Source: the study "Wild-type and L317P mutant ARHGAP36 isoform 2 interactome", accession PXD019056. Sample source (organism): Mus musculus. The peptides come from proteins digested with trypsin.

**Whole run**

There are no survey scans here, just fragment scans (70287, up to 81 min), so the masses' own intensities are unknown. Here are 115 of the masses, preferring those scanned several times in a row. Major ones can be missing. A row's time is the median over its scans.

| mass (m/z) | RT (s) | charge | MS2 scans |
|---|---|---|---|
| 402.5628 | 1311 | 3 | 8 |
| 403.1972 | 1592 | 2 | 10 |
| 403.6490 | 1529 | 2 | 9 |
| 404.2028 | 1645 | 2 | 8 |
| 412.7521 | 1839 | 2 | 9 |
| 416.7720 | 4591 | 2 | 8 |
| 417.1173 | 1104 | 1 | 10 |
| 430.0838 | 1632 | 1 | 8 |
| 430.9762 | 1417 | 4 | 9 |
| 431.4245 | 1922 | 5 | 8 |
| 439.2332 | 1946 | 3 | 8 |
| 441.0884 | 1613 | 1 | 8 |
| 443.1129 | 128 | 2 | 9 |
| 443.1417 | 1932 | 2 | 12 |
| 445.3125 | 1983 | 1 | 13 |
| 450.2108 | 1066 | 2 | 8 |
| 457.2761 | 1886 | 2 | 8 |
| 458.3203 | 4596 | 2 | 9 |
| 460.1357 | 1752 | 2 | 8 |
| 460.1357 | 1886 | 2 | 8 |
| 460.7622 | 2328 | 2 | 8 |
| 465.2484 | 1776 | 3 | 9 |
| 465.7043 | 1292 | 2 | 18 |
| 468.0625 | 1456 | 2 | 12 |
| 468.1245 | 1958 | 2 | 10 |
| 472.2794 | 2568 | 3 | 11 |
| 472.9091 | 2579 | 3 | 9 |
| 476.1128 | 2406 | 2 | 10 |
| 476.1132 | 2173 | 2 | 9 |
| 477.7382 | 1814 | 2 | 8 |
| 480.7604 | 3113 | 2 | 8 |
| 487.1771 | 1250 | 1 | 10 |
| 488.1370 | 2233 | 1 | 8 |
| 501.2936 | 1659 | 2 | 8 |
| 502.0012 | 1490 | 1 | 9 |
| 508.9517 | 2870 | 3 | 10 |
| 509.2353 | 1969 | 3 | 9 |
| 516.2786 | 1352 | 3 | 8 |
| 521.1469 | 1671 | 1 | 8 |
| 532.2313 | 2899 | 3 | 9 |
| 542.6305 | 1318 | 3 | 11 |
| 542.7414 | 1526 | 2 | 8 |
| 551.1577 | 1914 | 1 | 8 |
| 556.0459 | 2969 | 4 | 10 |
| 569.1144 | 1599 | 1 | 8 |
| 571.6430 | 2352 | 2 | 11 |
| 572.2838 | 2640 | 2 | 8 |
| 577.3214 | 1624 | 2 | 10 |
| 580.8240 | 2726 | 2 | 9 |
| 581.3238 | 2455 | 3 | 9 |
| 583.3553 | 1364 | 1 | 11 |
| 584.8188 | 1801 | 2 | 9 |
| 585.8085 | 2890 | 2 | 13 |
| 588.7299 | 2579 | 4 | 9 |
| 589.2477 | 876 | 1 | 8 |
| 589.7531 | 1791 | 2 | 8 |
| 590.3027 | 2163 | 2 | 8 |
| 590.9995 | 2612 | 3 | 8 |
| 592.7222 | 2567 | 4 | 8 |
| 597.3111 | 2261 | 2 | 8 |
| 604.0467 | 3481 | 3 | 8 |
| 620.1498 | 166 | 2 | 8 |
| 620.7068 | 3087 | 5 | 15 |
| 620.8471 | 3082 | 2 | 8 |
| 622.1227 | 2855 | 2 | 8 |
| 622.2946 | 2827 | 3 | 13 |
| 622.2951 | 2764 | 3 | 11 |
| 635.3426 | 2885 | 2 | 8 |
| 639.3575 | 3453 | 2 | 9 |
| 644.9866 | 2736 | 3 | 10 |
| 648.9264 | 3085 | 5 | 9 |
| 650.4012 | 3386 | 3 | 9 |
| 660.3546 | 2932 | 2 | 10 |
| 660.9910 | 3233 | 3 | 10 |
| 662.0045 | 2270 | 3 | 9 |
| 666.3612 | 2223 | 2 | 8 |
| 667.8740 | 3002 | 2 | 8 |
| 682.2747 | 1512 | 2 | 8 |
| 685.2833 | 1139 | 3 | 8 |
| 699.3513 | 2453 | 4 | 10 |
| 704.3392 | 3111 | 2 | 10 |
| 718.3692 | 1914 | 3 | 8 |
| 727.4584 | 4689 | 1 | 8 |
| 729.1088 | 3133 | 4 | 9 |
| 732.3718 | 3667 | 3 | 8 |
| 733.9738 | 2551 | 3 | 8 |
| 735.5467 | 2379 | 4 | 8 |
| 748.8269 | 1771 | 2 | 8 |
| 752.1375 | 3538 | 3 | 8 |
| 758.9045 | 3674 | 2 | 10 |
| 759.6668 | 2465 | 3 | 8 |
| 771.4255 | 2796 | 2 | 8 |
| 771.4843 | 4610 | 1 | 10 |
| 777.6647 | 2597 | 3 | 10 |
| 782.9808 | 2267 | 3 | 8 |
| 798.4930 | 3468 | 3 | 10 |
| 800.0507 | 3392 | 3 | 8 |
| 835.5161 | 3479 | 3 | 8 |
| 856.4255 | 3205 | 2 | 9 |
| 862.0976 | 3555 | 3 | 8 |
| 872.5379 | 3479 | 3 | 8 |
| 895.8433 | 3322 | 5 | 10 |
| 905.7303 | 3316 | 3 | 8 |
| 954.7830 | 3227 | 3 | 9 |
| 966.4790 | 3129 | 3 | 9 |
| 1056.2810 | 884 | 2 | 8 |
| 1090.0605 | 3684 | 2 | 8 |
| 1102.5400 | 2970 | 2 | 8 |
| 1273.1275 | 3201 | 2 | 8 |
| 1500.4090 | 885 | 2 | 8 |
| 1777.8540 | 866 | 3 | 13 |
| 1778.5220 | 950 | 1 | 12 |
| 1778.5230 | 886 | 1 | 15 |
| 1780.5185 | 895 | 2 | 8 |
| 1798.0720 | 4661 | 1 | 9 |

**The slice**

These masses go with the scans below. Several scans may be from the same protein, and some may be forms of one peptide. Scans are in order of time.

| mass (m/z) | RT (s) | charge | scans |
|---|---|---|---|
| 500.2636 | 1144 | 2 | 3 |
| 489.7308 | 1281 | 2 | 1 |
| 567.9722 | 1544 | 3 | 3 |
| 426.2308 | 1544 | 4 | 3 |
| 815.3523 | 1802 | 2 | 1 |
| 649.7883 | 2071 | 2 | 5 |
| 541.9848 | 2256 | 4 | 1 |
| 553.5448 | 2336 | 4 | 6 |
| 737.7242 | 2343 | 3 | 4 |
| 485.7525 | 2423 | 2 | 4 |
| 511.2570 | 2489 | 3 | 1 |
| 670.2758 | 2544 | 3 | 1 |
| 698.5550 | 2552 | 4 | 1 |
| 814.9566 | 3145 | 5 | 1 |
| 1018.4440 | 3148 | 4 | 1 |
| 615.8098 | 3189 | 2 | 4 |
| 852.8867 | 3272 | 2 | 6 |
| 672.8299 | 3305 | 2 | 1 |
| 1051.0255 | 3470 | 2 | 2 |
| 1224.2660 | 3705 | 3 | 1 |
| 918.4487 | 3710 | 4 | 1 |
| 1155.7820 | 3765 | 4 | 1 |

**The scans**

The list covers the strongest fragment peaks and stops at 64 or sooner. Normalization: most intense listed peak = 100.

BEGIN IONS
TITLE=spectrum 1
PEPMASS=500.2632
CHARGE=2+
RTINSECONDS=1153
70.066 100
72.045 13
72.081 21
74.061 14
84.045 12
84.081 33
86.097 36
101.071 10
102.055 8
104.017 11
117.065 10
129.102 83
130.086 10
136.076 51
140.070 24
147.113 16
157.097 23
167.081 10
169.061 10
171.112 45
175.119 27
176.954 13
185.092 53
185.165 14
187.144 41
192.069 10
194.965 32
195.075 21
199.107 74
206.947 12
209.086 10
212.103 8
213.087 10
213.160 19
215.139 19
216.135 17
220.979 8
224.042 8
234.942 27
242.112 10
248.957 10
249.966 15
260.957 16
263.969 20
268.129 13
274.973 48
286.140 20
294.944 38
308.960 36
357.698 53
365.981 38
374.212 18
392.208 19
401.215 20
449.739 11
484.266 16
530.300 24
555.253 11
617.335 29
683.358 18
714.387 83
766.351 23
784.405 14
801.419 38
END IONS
Call: TPSPSGVAAGR (99%)
Peaks accounted for: y(1) = 175.119 | y(4) = 374.212 | y(6) = 530.300 | y(7) = 617.335 | y(8) = 714.387 | y(8)(2+) = 357.698 | y(9) = 801.419 | y(9)(2+) = 401.215 | y(10)(2+) = 449.739 | b(2) = 199.107 | b(3) = 286.140 | y(9)-H2O(2+) = 392.208 | b(3)-H2O = 268.129 | a(1) = 74.061 | a(2) = 171.112 | internal-PSG = 242.112 | immonium P = 70.066 | immonium V = 72.081

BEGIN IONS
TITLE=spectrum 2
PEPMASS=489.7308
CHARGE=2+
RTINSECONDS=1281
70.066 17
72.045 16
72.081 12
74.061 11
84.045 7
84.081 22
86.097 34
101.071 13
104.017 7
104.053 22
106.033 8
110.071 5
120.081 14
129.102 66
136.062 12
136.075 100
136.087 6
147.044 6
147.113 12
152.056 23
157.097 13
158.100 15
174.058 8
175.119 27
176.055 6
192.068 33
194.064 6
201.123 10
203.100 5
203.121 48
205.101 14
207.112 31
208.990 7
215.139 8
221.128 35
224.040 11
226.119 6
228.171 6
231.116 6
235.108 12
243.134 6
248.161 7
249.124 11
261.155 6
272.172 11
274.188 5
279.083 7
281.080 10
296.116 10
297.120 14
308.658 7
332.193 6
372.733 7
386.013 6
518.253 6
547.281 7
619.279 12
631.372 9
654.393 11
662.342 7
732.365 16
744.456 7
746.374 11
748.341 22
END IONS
Call: MVTEDEVR (98%)
Peaks accounted for: y(1) = 175.119 | y(2) = 274.188 | y(4) = 518.253 | y(6) = 748.341 | b(2) = 231.116 | a(2) = 203.121 | immonium V = 72.081 | immonium T = 74.061 | immonium E-H2O = 84.045 | immonium M = 104.053

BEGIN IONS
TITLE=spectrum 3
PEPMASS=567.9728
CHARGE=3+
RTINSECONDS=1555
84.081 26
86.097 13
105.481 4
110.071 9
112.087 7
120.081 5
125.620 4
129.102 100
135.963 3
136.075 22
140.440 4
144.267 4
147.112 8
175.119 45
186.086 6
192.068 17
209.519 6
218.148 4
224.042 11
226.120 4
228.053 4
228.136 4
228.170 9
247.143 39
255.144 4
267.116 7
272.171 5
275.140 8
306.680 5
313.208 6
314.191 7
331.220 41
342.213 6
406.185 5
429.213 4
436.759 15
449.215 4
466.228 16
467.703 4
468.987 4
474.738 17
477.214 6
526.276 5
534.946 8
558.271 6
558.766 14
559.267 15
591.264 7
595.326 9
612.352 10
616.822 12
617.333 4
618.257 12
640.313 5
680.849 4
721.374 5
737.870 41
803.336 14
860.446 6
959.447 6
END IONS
Call: VKNQGTSDFLPSRPR (99%)
Peaks accounted for: y(1) = 175.119 | y(2) = 272.171 | y(5) = 612.352 | y(5)(2+) = 306.680 | y(7)(2+) = 436.759 | y(11)(2+) = 616.822 | y(12)(2+) = 680.849 | y(13)(2+) = 737.870 | y(14)(3+) = 534.946 | b(2) = 228.170 | b(3) = 342.213 | y(2)-NH3 = 255.144 | y(5)-NH3 = 595.326 | b(9)-H2O = 959.447 | immonium K-NH3 = 84.081 | immonium L/I = 86.097 | immonium R-NH3 = 112.087 | immonium F = 120.081

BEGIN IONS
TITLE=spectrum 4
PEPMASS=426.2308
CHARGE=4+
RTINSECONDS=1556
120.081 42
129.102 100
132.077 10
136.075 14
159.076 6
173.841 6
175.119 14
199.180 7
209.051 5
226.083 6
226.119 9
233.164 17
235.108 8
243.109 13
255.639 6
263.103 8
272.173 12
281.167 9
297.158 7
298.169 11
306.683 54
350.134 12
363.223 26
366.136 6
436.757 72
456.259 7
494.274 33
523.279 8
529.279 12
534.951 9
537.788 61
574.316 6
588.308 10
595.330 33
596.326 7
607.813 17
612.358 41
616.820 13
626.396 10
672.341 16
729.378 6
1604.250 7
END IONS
Same neutral mass as scan 3, at another charge and at about the same time. The peaks in common include that scan's y(1), y(2), y(5), y(5)(2+), y(7)(2+), y(11)(2+) and y(14)(3+).
Call: VKNQGTSDFLPSRPR (99%)
Peaks accounted for: y(1) = 175.119 | y(2) = 272.173 | y(5) = 612.358 | y(5)(2+) = 306.683 | y(6)(2+) = 363.223 | y(7)(2+) = 436.757 | y(8)(2+) = 494.274 | y(9)(2+) = 537.788 | y(10)(2+) = 588.308 | y(11)(2+) = 616.820 | y(14)(3+) = 534.951 | y(5)-NH3 = 595.330 | y(5)-NH3(2+) = 298.169 | y(9)-NH3(2+) = 529.279 | y(11)-H2O(2+) = 607.813 | y(12)-NH3(2+) = 672.341 | b(5)-NH3(2+) = 255.639 | internal-GT = 159.076 | internal-DF-CO = 235.108 | internal-NQ = 243.109 | internal-DF = 263.103 | internal-SDF = 350.134 | immonium F = 120.081

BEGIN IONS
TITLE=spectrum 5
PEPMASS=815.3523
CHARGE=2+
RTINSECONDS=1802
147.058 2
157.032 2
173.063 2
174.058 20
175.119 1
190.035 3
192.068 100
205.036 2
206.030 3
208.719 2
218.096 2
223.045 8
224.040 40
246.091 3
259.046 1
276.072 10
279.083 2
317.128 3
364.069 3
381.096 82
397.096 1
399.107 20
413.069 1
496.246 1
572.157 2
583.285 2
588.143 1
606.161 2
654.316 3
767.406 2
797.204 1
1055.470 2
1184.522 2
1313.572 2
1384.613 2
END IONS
Call: C(pam)AAEENC(pam)LASSAYR (90%)
Peaks accounted for: y(1) = 175.119 | y(4) = 496.246 | y(5) = 583.285 | y(6) = 654.316 | y(7) = 767.406 | y(10) = 1184.522 | y(11) = 1313.572 | y(12) = 1384.613 | b(2) = 246.091 | b(3) = 317.128 | a(1) = 147.058 | a(2) = 218.096

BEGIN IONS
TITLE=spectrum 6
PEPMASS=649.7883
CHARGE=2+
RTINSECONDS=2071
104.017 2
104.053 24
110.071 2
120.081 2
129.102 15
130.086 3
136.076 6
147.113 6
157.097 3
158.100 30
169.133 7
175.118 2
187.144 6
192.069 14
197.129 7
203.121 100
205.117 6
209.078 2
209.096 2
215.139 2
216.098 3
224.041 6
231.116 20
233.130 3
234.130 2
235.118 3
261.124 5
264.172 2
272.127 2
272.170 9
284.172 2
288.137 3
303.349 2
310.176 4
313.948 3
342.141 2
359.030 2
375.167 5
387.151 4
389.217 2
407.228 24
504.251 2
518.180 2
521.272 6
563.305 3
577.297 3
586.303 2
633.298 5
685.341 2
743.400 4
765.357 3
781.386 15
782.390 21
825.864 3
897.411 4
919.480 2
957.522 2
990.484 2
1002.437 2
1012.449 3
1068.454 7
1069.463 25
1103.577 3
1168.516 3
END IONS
Call: MVGDDPYNPYK (99%)
Peaks accounted for: y(1) = 147.113 | y(2) = 310.176 | y(3) = 407.228 | y(4) = 521.272 | y(6) = 781.386 | y(9) = 1068.454 | b(2) = 231.116 | b(3) = 288.137 | y(1)-H2O = 129.102 | y(1)-NH3 = 130.086 | y(3)-H2O = 389.217 | a(2) = 203.121 | internal-VG = 157.097 | internal-PY-CO = 233.130 | internal-PY = 261.124 | internal-PYN = 375.167 | internal-VGDD = 387.151 | immonium M = 104.053 | immonium Y = 136.076

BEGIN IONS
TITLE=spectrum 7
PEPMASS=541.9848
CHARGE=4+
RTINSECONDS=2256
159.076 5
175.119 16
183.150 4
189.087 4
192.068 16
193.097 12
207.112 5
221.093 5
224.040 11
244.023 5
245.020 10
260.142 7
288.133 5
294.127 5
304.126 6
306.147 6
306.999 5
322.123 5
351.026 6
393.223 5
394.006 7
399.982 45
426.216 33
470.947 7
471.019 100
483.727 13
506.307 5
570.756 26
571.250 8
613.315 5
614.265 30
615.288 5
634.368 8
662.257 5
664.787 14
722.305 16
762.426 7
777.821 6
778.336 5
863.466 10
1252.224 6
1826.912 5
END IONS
Call: ASFC(pam)LEDTSC(pam)DYGYHRR (99%)
Peaks accounted for: y(1) = 175.119 | y(6)(2+) = 426.216 | y(7)(2+) = 483.727 | y(8)(2+) = 570.756 | y(9)(2+) = 614.265 | y(10)(2+) = 664.787 | b(2) = 159.076 | b(3) = 306.147 | b(6) = 722.305 | y(12)-H2O(2+) = 777.821 | b(3)-H2O = 288.133

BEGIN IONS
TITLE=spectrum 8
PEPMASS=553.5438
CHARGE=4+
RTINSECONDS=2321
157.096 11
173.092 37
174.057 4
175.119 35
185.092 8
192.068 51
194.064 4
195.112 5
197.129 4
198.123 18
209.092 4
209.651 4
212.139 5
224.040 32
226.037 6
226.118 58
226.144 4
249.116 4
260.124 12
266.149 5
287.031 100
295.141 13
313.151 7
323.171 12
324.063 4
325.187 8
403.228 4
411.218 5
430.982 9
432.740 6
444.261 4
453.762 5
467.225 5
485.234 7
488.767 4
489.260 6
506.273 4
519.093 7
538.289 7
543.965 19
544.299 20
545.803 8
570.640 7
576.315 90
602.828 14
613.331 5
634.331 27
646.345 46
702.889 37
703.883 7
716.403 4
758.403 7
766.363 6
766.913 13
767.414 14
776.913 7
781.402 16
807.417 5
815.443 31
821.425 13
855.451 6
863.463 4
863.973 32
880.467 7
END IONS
Call: TASPQPPQLSNLRPPSHIDR (99%)
Peaks accounted for: y(1) = 175.119 | y(3) = 403.228 | y(7) = 821.425 | y(7)(2+) = 411.218 | y(9)(2+) = 545.803 | y(10)(2+) = 602.828 | y(11)(2+) = 646.345 | y(12)(2+) = 702.889 | y(13)(2+) = 766.913 | y(14)(2+) = 815.443 | y(14)(3+) = 543.965 | y(15)(2+) = 863.973 | y(15)(3+) = 576.315 | y(17)(4+) = 488.767 | b(2) = 173.092 | b(3) = 260.124 | b(5) = 485.234 | y(13)-NH3(2+) = 758.403 | y(15)-NH3(2+) = 855.451 | b(5)-H2O = 467.225 | internal-SP-CO = 157.096 | internal-SP = 185.092 | internal-PP = 195.112 | internal-PQ-CO = 198.123 | internal-PQ = 226.118 | internal-SPQ-H2O = 295.141 | internal-SPQ = 313.151 | internal-PQP = 323.171 | y(14)(3+) 13C = 544.299 | y(13)(2+) 13C = 767.414

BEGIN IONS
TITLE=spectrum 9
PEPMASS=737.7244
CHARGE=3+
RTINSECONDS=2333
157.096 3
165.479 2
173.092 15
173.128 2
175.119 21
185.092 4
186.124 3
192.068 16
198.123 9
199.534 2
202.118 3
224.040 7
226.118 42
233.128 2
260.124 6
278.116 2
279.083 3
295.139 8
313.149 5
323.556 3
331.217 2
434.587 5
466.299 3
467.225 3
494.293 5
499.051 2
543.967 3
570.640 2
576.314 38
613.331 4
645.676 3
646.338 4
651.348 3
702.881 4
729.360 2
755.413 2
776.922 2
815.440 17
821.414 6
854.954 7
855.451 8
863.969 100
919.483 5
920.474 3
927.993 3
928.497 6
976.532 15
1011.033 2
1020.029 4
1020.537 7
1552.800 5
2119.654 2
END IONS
Same neutral mass as scan 8, at another charge and at about the same time. The peaks in common include that scan's b(2), b(3), y(1), y(7), y(11)(2+), y(12)(2+), y(14)(2+) and y(15)(2+).
Call: TASPQPPQLSNLRPPSHIDR (99%)
Peaks accounted for: y(1) = 175.119 | y(3)(2+) = 202.118 | y(7) = 821.414 | y(11)(2+) = 646.338 | y(12)(2+) = 702.881 | y(14)(2+) = 815.440 | y(15)(2+) = 863.969 | y(16)(2+) = 927.993 | y(17)(2+) = 976.532 | y(17)(3+) = 651.348 | y(18)(2+) = 1020.029 | b(2) = 173.092 | b(3) = 260.124 | b(9) = 920.474 | y(15)-H2O(2+) = 854.954 | y(15)-NH3(2+) = 855.451 | y(16)-NH3(2+) = 919.483 | y(18)-H2O(2+) = 1011.033 | b(5)-H2O = 467.225 | internal-SP-CO = 157.096 | internal-SP = 185.092 | internal-PQ-CO = 198.123 | internal-PQ = 226.118 | internal-SPQ-H2O = 295.139 | internal-SPQ = 313.149 | y(16)(2+) 13C = 928.497 | y(18)(2+) 13C = 1020.537

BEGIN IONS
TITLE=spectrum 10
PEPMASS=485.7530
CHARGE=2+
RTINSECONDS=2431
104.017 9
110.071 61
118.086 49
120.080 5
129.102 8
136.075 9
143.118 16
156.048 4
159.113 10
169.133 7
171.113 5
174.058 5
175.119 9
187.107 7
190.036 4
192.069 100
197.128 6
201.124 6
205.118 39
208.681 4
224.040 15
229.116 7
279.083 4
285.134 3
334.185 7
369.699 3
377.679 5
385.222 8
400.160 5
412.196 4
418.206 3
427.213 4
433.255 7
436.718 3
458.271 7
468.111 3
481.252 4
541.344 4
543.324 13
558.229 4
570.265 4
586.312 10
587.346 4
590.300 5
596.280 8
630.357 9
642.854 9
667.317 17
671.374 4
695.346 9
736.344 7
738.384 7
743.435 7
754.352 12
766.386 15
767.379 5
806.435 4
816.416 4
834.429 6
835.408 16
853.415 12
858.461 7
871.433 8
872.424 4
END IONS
Call: VPVHFDASV (99%)
Peaks accounted for: y(1) = 118.086 | y(2) = 205.118 | y(8) = 871.433 | b(2) = 197.128 | b(4) = 433.255 | b(6) = 695.346 | b(7) = 766.386 | b(8) = 853.415 | b(8)(2+) = 427.213 | y(2)-H2O = 187.107 | b(8)-H2O = 835.408 | b(8)-H2O(2+) = 418.206 | a(2) = 169.133 | internal-PVH = 334.185 | internal-HFD = 400.160 | internal-PVHF = 481.252 | internal-PVHFD = 596.280 | internal-PVHFDA = 667.317 | immonium H = 110.071 | immonium F = 120.080

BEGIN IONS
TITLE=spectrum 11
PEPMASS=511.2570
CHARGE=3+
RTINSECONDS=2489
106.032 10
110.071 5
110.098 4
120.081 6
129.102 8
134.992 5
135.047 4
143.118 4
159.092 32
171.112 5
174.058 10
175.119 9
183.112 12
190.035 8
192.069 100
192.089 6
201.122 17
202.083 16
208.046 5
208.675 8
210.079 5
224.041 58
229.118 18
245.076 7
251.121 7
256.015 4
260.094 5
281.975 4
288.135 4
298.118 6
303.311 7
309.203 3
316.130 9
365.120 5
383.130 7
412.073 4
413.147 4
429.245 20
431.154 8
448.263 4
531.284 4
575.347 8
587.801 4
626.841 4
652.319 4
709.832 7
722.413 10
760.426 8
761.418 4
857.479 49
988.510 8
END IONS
Call: LDEWMPTKENLR (99%)
Peaks accounted for: y(1) = 175.119 | y(4) = 531.284 | y(6) = 760.426 | y(7) = 857.479 | y(7)(2+) = 429.245 | y(8) = 988.510 | y(9)(2+) = 587.801 | y(10)(2+) = 652.319 | y(11)(2+) = 709.832 | b(2) = 229.118 | a(2) = 201.122 | internal-DEW = 431.154 | immonium W = 159.092

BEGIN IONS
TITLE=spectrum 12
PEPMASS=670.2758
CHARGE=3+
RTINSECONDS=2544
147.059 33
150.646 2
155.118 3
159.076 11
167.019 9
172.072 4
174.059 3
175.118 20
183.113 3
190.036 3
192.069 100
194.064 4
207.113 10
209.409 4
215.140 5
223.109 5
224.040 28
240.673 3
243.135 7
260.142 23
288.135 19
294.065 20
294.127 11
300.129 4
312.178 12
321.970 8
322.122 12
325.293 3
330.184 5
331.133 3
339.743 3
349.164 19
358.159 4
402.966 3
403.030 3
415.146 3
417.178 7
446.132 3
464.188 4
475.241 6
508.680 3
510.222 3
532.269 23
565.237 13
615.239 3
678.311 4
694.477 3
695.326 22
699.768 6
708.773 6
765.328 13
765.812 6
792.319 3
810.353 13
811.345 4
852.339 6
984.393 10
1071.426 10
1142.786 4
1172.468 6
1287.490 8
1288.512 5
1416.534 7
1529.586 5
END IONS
Call: ASFC(pam)LEDTSC(pam)DYGYHR (99%)
Peaks accounted for: y(1) = 175.118 | y(2) = 312.178 | y(3) = 475.241 | y(4) = 532.269 | y(5) = 695.326 | y(6) = 810.353 | y(7) = 984.393 | y(8) = 1071.426 | y(9) = 1172.468 | y(10) = 1287.490 | y(11) = 1416.534 | y(11)(2+) = 708.773 | y(12)(2+) = 765.328 | y(13)(2+) = 852.339 | b(2) = 159.076 | y(5)-NH3 = 678.311 | y(11)-H2O(2+) = 699.768 | b(3)-H2O = 288.135 | internal-LED = 358.159 | internal-C(pam)LE = 417.178

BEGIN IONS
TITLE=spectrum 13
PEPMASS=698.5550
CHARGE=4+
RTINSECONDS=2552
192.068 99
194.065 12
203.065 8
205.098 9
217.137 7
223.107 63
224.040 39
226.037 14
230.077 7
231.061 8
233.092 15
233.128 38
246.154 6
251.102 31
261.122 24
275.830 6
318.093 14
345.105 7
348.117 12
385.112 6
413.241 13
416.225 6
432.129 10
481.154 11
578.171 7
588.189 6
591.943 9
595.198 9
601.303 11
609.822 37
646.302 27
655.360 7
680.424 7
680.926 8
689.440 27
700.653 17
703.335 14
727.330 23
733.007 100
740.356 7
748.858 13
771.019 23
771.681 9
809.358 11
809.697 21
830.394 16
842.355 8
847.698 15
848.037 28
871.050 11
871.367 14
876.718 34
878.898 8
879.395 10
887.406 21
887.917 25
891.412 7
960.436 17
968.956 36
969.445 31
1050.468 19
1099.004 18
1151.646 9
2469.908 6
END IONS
Call: YSDDNPYYNYYDTYERPRPGSR (99%)
Peaks accounted for: y(4) = 416.225 | y(7)(2+) = 413.241 | y(7)(3+) = 275.830 | y(10)(2+) = 609.822 | y(12)(2+) = 748.858 | y(13)(2+) = 830.394 | y(14)(2+) = 887.406 | y(14)(3+) = 591.943 | y(15)(2+) = 968.956 | y(15)(3+) = 646.302 | y(16)(2+) = 1050.468 | y(16)(3+) = 700.653 | y(17)(2+) = 1099.004 | y(17)(3+) = 733.007 | y(18)(3+) = 771.019 | y(19)(3+) = 809.358 | y(20)(3+) = 847.698 | y(21)(3+) = 876.718 | b(2) = 251.102 | b(4) = 481.154 | b(5) = 595.198 | y(10)-NH3(2+) = 601.303 | y(12)-NH3(2+) = 740.356 | y(14)-NH3(2+) = 878.898 | y(15)-NH3(2+) = 960.436 | b(2)-H2O = 233.092 | b(3)-H2O = 348.117 | b(5)-NH3 = 578.171 | a(2) = 223.107 | internal-SD = 203.065 | internal-DN = 230.077 | internal-DD = 231.061 | internal-PY-CO = 233.128 | internal-PY = 261.122 | internal-SDD = 318.093 | internal-DDN = 345.105 | y(19)(3+) 13C = 809.697 | y(20)(3+) 13C = 848.037 | y(14)-NH3(2+) 13C = 879.395

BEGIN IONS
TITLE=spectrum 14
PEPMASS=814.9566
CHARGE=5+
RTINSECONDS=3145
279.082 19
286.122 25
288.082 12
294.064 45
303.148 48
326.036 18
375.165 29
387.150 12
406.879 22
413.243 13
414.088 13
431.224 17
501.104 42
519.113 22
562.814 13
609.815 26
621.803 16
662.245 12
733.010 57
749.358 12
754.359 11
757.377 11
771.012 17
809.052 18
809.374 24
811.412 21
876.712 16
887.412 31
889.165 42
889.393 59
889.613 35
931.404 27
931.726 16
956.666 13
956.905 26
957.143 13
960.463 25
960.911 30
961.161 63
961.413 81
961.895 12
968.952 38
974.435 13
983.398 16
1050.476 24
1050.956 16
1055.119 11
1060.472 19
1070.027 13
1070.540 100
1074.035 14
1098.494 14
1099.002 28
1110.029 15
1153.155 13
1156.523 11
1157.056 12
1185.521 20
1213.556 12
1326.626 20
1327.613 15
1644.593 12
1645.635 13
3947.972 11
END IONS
Against scan 13, the neutral mass is about 1279.56 Da heavier. Shared peaks include scan 13's y(14)(2+), y(15)(2+), y(16)(2+), y(17)(2+), y(17)(3+), y(18)(3+), y(19)(3+) and y(21)(3+).
Call: MVGDDPYNPYKYSDDNPYYNYYDTYERPRPGSR (90%)
Peaks accounted for: y(7)(2+) = 413.243 | y(10)(2+) = 609.815 | y(10)(3+) = 406.879 | y(14)(2+) = 887.412 | y(15)(2+) = 968.952 | y(16)(2+) = 1050.476 | y(17)(2+) = 1099.002 | y(17)(3+) = 733.010 | y(18)(3+) = 771.012 | y(19)(2+) = 1213.556 | y(19)(3+) = 809.374 | y(21)(3+) = 876.712 | y(25)(3+) = 1060.472 | y(26)(3+) = 1098.494 | internal-GDD = 288.082 | internal-PYN = 375.165 | internal-VGDD = 387.150

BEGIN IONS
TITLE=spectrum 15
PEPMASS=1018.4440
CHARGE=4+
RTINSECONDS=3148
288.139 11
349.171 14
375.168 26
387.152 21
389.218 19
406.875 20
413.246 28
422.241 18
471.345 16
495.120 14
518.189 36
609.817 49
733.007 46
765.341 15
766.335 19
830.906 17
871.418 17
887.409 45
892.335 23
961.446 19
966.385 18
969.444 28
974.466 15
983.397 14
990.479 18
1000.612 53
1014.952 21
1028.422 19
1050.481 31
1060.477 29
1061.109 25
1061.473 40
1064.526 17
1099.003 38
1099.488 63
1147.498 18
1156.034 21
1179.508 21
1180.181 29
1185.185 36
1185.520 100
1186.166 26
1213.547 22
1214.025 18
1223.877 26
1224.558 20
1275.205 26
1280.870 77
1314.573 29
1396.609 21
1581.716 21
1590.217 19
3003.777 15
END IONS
Same neutral mass as scan 14, at another charge and at about the same time. Recurring here: scan 14's y(10)(2+), y(10)(3+), y(14)(2+), y(16)(2+), y(17)(2+), y(17)(3+), y(19)(2+) and y(25)(3+).
Call: MVGDDPYNPYKYSDDNPYYNYYDTYERPRPGSR (90%)
Peaks accounted for: y(7)(2+) = 413.246 | y(10)(2+) = 609.817 | y(10)(3+) = 406.875 | y(14)(2+) = 887.409 | y(16)(2+) = 1050.481 | y(17)(2+) = 1099.003 | y(17)(3+) = 733.007 | y(18)(2+) = 1156.034 | y(19)(2+) = 1213.547 | y(21)(2+) = 1314.573 | y(25)(2+) = 1590.217 | y(25)(3+) = 1060.477 | y(28)(3+) = 1185.185 | y(31)(3+) = 1280.870 | b(3) = 288.139 | b(5) = 518.189 | b(8) = 892.335 | y(18)-NH3(2+) = 1147.498 | y(25)-NH3(2+) = 1581.716 | internal-PYN = 375.168 | internal-VGDD = 387.152 | internal-PYK = 389.218 | y(28)(3+) 13C = 1185.520

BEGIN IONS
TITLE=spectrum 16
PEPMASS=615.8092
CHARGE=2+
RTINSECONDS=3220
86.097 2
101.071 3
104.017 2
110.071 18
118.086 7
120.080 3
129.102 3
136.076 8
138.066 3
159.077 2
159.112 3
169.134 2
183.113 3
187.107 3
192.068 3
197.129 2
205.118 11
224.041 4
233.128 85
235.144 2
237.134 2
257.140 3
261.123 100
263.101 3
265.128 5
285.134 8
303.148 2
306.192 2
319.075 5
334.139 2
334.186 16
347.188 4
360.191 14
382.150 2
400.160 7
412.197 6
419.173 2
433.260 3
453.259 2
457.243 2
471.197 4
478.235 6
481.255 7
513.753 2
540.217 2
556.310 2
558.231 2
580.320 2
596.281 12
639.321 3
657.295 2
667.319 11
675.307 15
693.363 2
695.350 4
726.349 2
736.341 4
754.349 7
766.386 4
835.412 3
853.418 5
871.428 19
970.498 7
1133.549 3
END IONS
Compared with scan 10, this peptide measures about 260.11 Da heavier. Recurring here: scan 10's y(1), y(2) and y(8). Shifted by that mass: scan 10's b(2) to 457.243 (b(4) here), b(4) to 693.363 (b(6) here).
Call: PYVPVHFDASV (99%)
Peaks accounted for: y(1) = 118.086 | y(2) = 205.118 | y(6) = 675.307 | y(8) = 871.428 | y(9) = 970.498 | y(10) = 1133.549 | b(2) = 261.123 | b(3) = 360.191 | b(4) = 457.243 | b(5) = 556.310 | b(6) = 693.363 | b(6)(2+) = 347.188 | b(8)(2+) = 478.235 | b(9)(2+) = 513.753 | y(2)-H2O = 187.107 | y(6)-H2O = 657.295 | y(8)-H2O = 853.418 | a(2) = 233.128 | internal-AS = 159.077 | internal-VP-CO = 169.134 | internal-VP = 197.129 | internal-VH = 237.134 | internal-HF-CO = 257.140 | internal-FD = 263.101 | internal-HF = 285.134 | internal-FDA = 334.139 | internal-PVH = 334.186 | internal-HFD = 400.160 | internal-HFDA = 471.197 | internal-PVHF = 481.255 | internal-PVHFD = 596.281 | internal-PVHFDA = 667.319 | immonium H = 110.071 | immonium F = 120.080 | immonium Y = 136.076

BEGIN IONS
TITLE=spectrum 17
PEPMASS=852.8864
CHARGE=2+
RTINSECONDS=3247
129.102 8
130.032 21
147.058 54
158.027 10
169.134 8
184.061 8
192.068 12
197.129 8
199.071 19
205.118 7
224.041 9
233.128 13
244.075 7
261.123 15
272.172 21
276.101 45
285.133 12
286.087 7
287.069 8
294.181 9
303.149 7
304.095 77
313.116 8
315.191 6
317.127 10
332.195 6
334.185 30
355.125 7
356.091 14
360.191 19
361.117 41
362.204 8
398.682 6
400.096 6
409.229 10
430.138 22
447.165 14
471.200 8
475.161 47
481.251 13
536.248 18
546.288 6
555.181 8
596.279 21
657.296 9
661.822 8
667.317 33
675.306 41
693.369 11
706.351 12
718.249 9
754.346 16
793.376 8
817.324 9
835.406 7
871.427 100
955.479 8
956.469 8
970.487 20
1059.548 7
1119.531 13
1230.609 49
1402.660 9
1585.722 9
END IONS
Against scan 16, this peptide measures about 474.15 Da heavier. Recurring here: scan 16's y(2), y(6), y(8) and y(9).
Call: C(pam)EGNPYVPVHFDASV (99%)
Peaks accounted for: y(2) = 205.118 | y(6) = 675.306 | y(8) = 871.427 | y(9) = 970.487 | y(11) = 1230.609 | b(2) = 304.095 | b(3) = 361.117 | b(4) = 475.161 | y(6)-H2O = 657.296 | b(2)-H2O = 286.087 | b(5)-NH3 = 555.181 | b(6)-NH3 = 718.249 | b(7)-NH3 = 817.324 | a(1) = 147.058 | a(2) = 276.101 | a(4) = 447.165 | internal-VP-CO = 169.134 | internal-VP = 197.129 | internal-PY-CO = 233.128 | internal-PY = 261.123 | internal-HF = 285.133 | internal-PVH = 334.185 | internal-PYV = 360.191 | internal-HFDA = 471.200 | internal-PVHF = 481.251 | internal-PVHFD = 596.279 | internal-PVHFDA = 667.317 | internal-PYVPVH = 693.369

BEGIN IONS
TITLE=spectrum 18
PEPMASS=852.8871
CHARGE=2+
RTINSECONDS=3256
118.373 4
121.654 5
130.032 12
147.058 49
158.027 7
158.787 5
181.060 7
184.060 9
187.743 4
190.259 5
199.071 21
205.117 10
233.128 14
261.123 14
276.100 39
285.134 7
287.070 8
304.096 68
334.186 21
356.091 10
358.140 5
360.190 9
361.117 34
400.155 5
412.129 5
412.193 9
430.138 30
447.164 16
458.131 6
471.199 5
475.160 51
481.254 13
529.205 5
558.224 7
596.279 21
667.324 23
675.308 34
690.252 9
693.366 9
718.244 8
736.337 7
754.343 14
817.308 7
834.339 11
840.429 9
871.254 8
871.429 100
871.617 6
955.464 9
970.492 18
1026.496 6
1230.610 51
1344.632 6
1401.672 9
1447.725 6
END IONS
Same precursor as scan 17 and at about the same time. Recurring here: that scan's b(2), b(3), b(4), y(2), y(6), y(8), y(9) and y(11).
Call: C(pam)EGNPYVPVHFDASV (99%)
Peaks accounted for: y(2) = 205.117 | y(6) = 675.308 | y(8) = 871.429 | y(9) = 970.492 | y(11) = 1230.610 | y(12) = 1344.632 | y(13) = 1401.672 | b(2) = 304.096 | b(3) = 361.117 | b(4) = 475.160 | b(7) = 834.339 | b(4)-NH3 = 458.131 | b(6)-NH3 = 718.244 | b(7)-NH3 = 817.308 | a(1) = 147.058 | a(2) = 276.100 | a(4) = 447.164 | internal-PY-CO = 233.128 | internal-PY = 261.123 | internal-HF = 285.134 | internal-PVH = 334.186 | internal-PYV = 360.190 | internal-HFDA = 471.199 | internal-PVHF = 481.254 | internal-PVHFD = 596.279 | internal-PYVPVH = 693.366

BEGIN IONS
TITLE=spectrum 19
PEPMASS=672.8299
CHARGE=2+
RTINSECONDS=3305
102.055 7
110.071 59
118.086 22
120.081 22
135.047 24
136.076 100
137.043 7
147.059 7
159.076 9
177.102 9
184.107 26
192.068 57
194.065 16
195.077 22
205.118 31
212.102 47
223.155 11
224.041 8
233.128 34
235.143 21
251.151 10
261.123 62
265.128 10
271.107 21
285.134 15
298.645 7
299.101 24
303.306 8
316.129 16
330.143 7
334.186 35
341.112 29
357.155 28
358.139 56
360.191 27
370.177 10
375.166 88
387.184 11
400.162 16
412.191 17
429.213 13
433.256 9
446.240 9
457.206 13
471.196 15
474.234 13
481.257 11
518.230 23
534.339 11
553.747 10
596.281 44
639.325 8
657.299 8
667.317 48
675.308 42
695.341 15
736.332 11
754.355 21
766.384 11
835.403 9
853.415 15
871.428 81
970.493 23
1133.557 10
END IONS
Compared with scan 16, this peptide measures about 114.04 Da heavier. Shared peaks include that scan's y(1), y(2), y(6), y(8), y(9) and y(10). Moved by the same mass: that scan's b(2) to 375.166 (b(3) here), b(3) to 474.234 (b(4) here).
Call: NPYVPVHFDASV (99%)
Peaks accounted for: y(1) = 118.086 | y(2) = 205.118 | y(6) = 675.308 | y(8) = 871.428 | y(9) = 970.493 | y(10) = 1133.557 | b(2) = 212.102 | b(3) = 375.166 | b(4) = 474.234 | y(6)-H2O = 657.299 | y(8)-H2O = 853.415 | b(2)-NH3 = 195.077 | b(3)-H2O = 357.155 | b(3)-NH3 = 358.139 | b(4)-NH3 = 457.206 | a(2) = 184.107 | a(4) = 446.240 | internal-AS = 159.076 | internal-PY-CO = 233.128 | internal-PY = 261.123 | internal-HF = 285.134 | internal-PVH = 334.186 | internal-PYV = 360.191 | internal-HFD = 400.162 | internal-VPVH = 433.256 | internal-HFDA = 471.196 | internal-PVHF = 481.257 | internal-PVHFD = 596.281 | internal-PVHFDA = 667.317 | immonium H = 110.071 | immonium F = 120.081 | immonium Y = 136.076

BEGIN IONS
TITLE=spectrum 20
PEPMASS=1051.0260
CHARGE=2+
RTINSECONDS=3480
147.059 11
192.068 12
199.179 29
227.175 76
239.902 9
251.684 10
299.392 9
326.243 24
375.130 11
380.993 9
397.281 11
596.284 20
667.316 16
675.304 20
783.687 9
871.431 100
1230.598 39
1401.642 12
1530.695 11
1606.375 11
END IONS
Compared with scan 18, this peptide measures about 396.28 Da heavier. Recurring here: scan 18's y(6). Shifted by that mass: that scan's b(4) to 871.431 (b(8) here), b(7) to 1230.598 (b(11) here).
Call: IIVAC(pam)EGNPYVPVHFDASV (90%)
Peaks accounted for: y(6) = 675.304 | y(14) = 1530.695 | b(2) = 227.175 | b(3) = 326.243 | b(4) = 397.281 | b(8) = 871.431 | b(11) = 1230.598 | a(2) = 199.179 | internal-AC(pam)E = 375.130 | internal-PVHFD = 596.284 | internal-PVHFDA = 667.316

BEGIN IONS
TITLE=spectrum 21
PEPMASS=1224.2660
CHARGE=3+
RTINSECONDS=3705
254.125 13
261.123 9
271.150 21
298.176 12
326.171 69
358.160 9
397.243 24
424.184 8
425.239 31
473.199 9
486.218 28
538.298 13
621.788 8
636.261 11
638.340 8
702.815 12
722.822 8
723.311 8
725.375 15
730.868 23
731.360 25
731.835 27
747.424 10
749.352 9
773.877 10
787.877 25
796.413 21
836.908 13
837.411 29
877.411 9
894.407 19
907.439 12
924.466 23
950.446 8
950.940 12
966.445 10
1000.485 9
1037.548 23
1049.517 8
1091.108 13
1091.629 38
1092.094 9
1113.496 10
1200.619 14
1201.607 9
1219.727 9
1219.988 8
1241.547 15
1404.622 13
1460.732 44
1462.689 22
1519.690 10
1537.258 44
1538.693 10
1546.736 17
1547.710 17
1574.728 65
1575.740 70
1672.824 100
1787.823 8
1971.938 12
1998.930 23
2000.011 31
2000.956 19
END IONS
Call: NRPGYGTGYFQYGLPDLVPDPYYIQASTYVQK (99%)
Peaks accounted for: y(5) = 638.340 | y(6) = 725.375 | y(7) = 796.413 | y(8) = 924.466 | y(9) = 1037.548 | y(10) = 1200.619 | y(12) = 1460.732 | y(12)(2+) = 730.868 | y(13) = 1575.740 | y(14) = 1672.824 | y(14)(2+) = 836.908 | y(17) = 2000.011 | y(17)(2+) = 1000.485 | b(2) = 271.150 | b(9) = 966.445 | b(10) = 1113.496 | b(11) = 1241.547 | b(12) = 1404.622 | b(12)(2+) = 702.815 | b(14) = 1574.728 | b(14)(2+) = 787.877 | b(17)(2+) = 950.446 | b(18) = 1998.930 | y(8)-NH3 = 907.439 | b(2)-NH3 = 254.125 | b(13)-NH3(2+) = 722.822 | a(14) = 1546.736 | internal-PY = 261.123 | internal-LPD = 326.171 | internal-PYY = 424.184 | internal-PDLV = 425.239 | internal-PDPY = 473.199 | internal-PDPYY = 636.261 | b(17)(2+) 13C = 950.940

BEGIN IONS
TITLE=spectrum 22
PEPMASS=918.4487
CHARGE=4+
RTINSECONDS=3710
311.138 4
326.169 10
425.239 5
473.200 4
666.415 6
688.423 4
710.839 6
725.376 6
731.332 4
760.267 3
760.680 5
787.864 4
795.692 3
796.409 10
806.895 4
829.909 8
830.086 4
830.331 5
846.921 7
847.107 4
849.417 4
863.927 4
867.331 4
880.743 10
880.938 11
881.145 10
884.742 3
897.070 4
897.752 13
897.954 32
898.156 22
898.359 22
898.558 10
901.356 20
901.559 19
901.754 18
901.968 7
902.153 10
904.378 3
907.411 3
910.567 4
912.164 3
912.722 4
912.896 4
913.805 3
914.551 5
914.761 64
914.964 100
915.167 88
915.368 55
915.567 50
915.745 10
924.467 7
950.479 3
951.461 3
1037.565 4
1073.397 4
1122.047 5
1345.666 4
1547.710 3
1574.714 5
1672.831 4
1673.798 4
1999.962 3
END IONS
Same neutral mass as scan 21, in a different charge state and at about the same time. The peaks in common include that scan's b(14), b(14)(2+), y(6), y(7), y(8), y(9) and y(14).
Call: NRPGYGTGYFQYGLPDLVPDPYYIQASTYVQK (90%)
Peaks accounted for: y(6) = 725.376 | y(7) = 796.409 | y(8) = 924.467 | y(9) = 1037.565 | y(14) = 1672.831 | y(17) = 1999.962 | b(13)(2+) = 731.332 | b(14) = 1574.714 | b(14)(2+) = 787.864 | y(11)-H2O = 1345.666

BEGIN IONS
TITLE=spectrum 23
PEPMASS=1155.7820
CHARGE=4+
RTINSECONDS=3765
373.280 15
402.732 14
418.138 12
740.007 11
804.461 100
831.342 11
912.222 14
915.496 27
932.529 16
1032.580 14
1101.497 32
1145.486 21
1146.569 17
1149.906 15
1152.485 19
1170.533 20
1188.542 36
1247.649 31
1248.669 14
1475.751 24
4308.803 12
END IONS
Call: FAC(pam)TAHTQGLSPGC(pam)YDTYAADIDC(pam)QWIDITDVQPGNYILK (60%)
Peaks accounted for: y(3) = 373.280 | y(7) = 804.461 | y(7)(2+) = 402.732 | y(8) = 932.529 | y(11) = 1247.649 | y(13) = 1475.751 | b(10) = 1101.497 | b(11) = 1188.542 | y(8)-NH3 = 915.496 | b(11)-H2O = 1170.533 | internal-DC(pam)Q = 418.138

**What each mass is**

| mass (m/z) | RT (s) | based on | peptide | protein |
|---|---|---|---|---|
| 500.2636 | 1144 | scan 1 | TPSPSGVAAGR | Lox |
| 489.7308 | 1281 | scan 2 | MVTEDEVR | Mrpl39 |
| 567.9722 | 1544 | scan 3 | VKNQGTSDFLPSRPR | Lox |
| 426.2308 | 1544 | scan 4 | VKNQGTSDFLPSRPR | Lox |
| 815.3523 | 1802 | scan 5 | C(pam)AAEENC(pam)LASSAYR | Lox |
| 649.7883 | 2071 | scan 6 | MVGDDPYNPYK | Lox |
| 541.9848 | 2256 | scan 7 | ASFC(pam)LEDTSC(pam)DYGYHRR | Lox |
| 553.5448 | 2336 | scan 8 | TASPQPPQLSNLRPPSHIDR | Lox |
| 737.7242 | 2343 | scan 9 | TASPQPPQLSNLRPPSHIDR | Lox |
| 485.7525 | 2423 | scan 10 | VPVHFDASV | RNASE1 of Bos taurus, a contaminant |
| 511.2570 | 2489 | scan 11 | LDEWMPTKENLR | Mrpl39 |
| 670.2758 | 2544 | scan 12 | ASFC(pam)LEDTSC(pam)DYGYHR | Lox |
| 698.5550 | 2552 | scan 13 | YSDDNPYYNYYDTYERPRPGSR | Lox |
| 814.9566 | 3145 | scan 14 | MVGDDPYNPYKYSDDNPYYNYYDTYERPRPGSR | Lox |
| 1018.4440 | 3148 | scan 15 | MVGDDPYNPYKYSDDNPYYNYYDTYERPRPGSR | Lox |
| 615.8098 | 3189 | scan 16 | PYVPVHFDASV | RNASE1 of Bos taurus, a contaminant |
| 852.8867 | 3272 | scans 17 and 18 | C(pam)EGNPYVPVHFDASV | RNASE1 of Bos taurus, a contaminant |
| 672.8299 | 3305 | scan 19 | NPYVPVHFDASV | RNASE1 of Bos taurus, a contaminant |
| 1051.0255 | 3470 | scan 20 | IIVAC(pam)EGNPYVPVHFDASV | RNASE1 of Bos taurus, a contaminant |
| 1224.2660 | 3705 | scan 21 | NRPGYGTGYFQYGLPDLVPDPYYIQASTYVQK | Lox |
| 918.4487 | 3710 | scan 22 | NRPGYGTGYFQYGLPDLVPDPYYIQASTYVQK | Lox |
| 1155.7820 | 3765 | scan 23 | FAC(pam)TAHTQGLSPGC(pam)YDTYAADIDC(pam)QWIDITDVQPGNYILK (uncertain) | Lox, if the peptide is right |

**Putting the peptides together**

- Scans 1, 3, 4, 5, 6, 7, 8, 9, 12, 13, 14, 15, 21 and 22: 10 peptides of Protein-lysine 6-oxidase (Lox, P28301). These scans cover residues 100-110, 140-224, 232-245, 263-277 and 315-331 of its 411 residues. Scan 23 may belong here too.
- Scans 2 and 11: 2 peptides of Large ribosomal subunit protein mL39 (Mrpl39, Q9JKF7). These scans cover residues 186-197 and 320-327 of its 336 residues.
- Scans 10, 16, 17, 18, 19 and 20: 5 peptides of Ribonuclease pancreatic (RNASE1, P61823, Bos taurus), a common contaminant. These scans cover residues 132-150 of its 150 residues.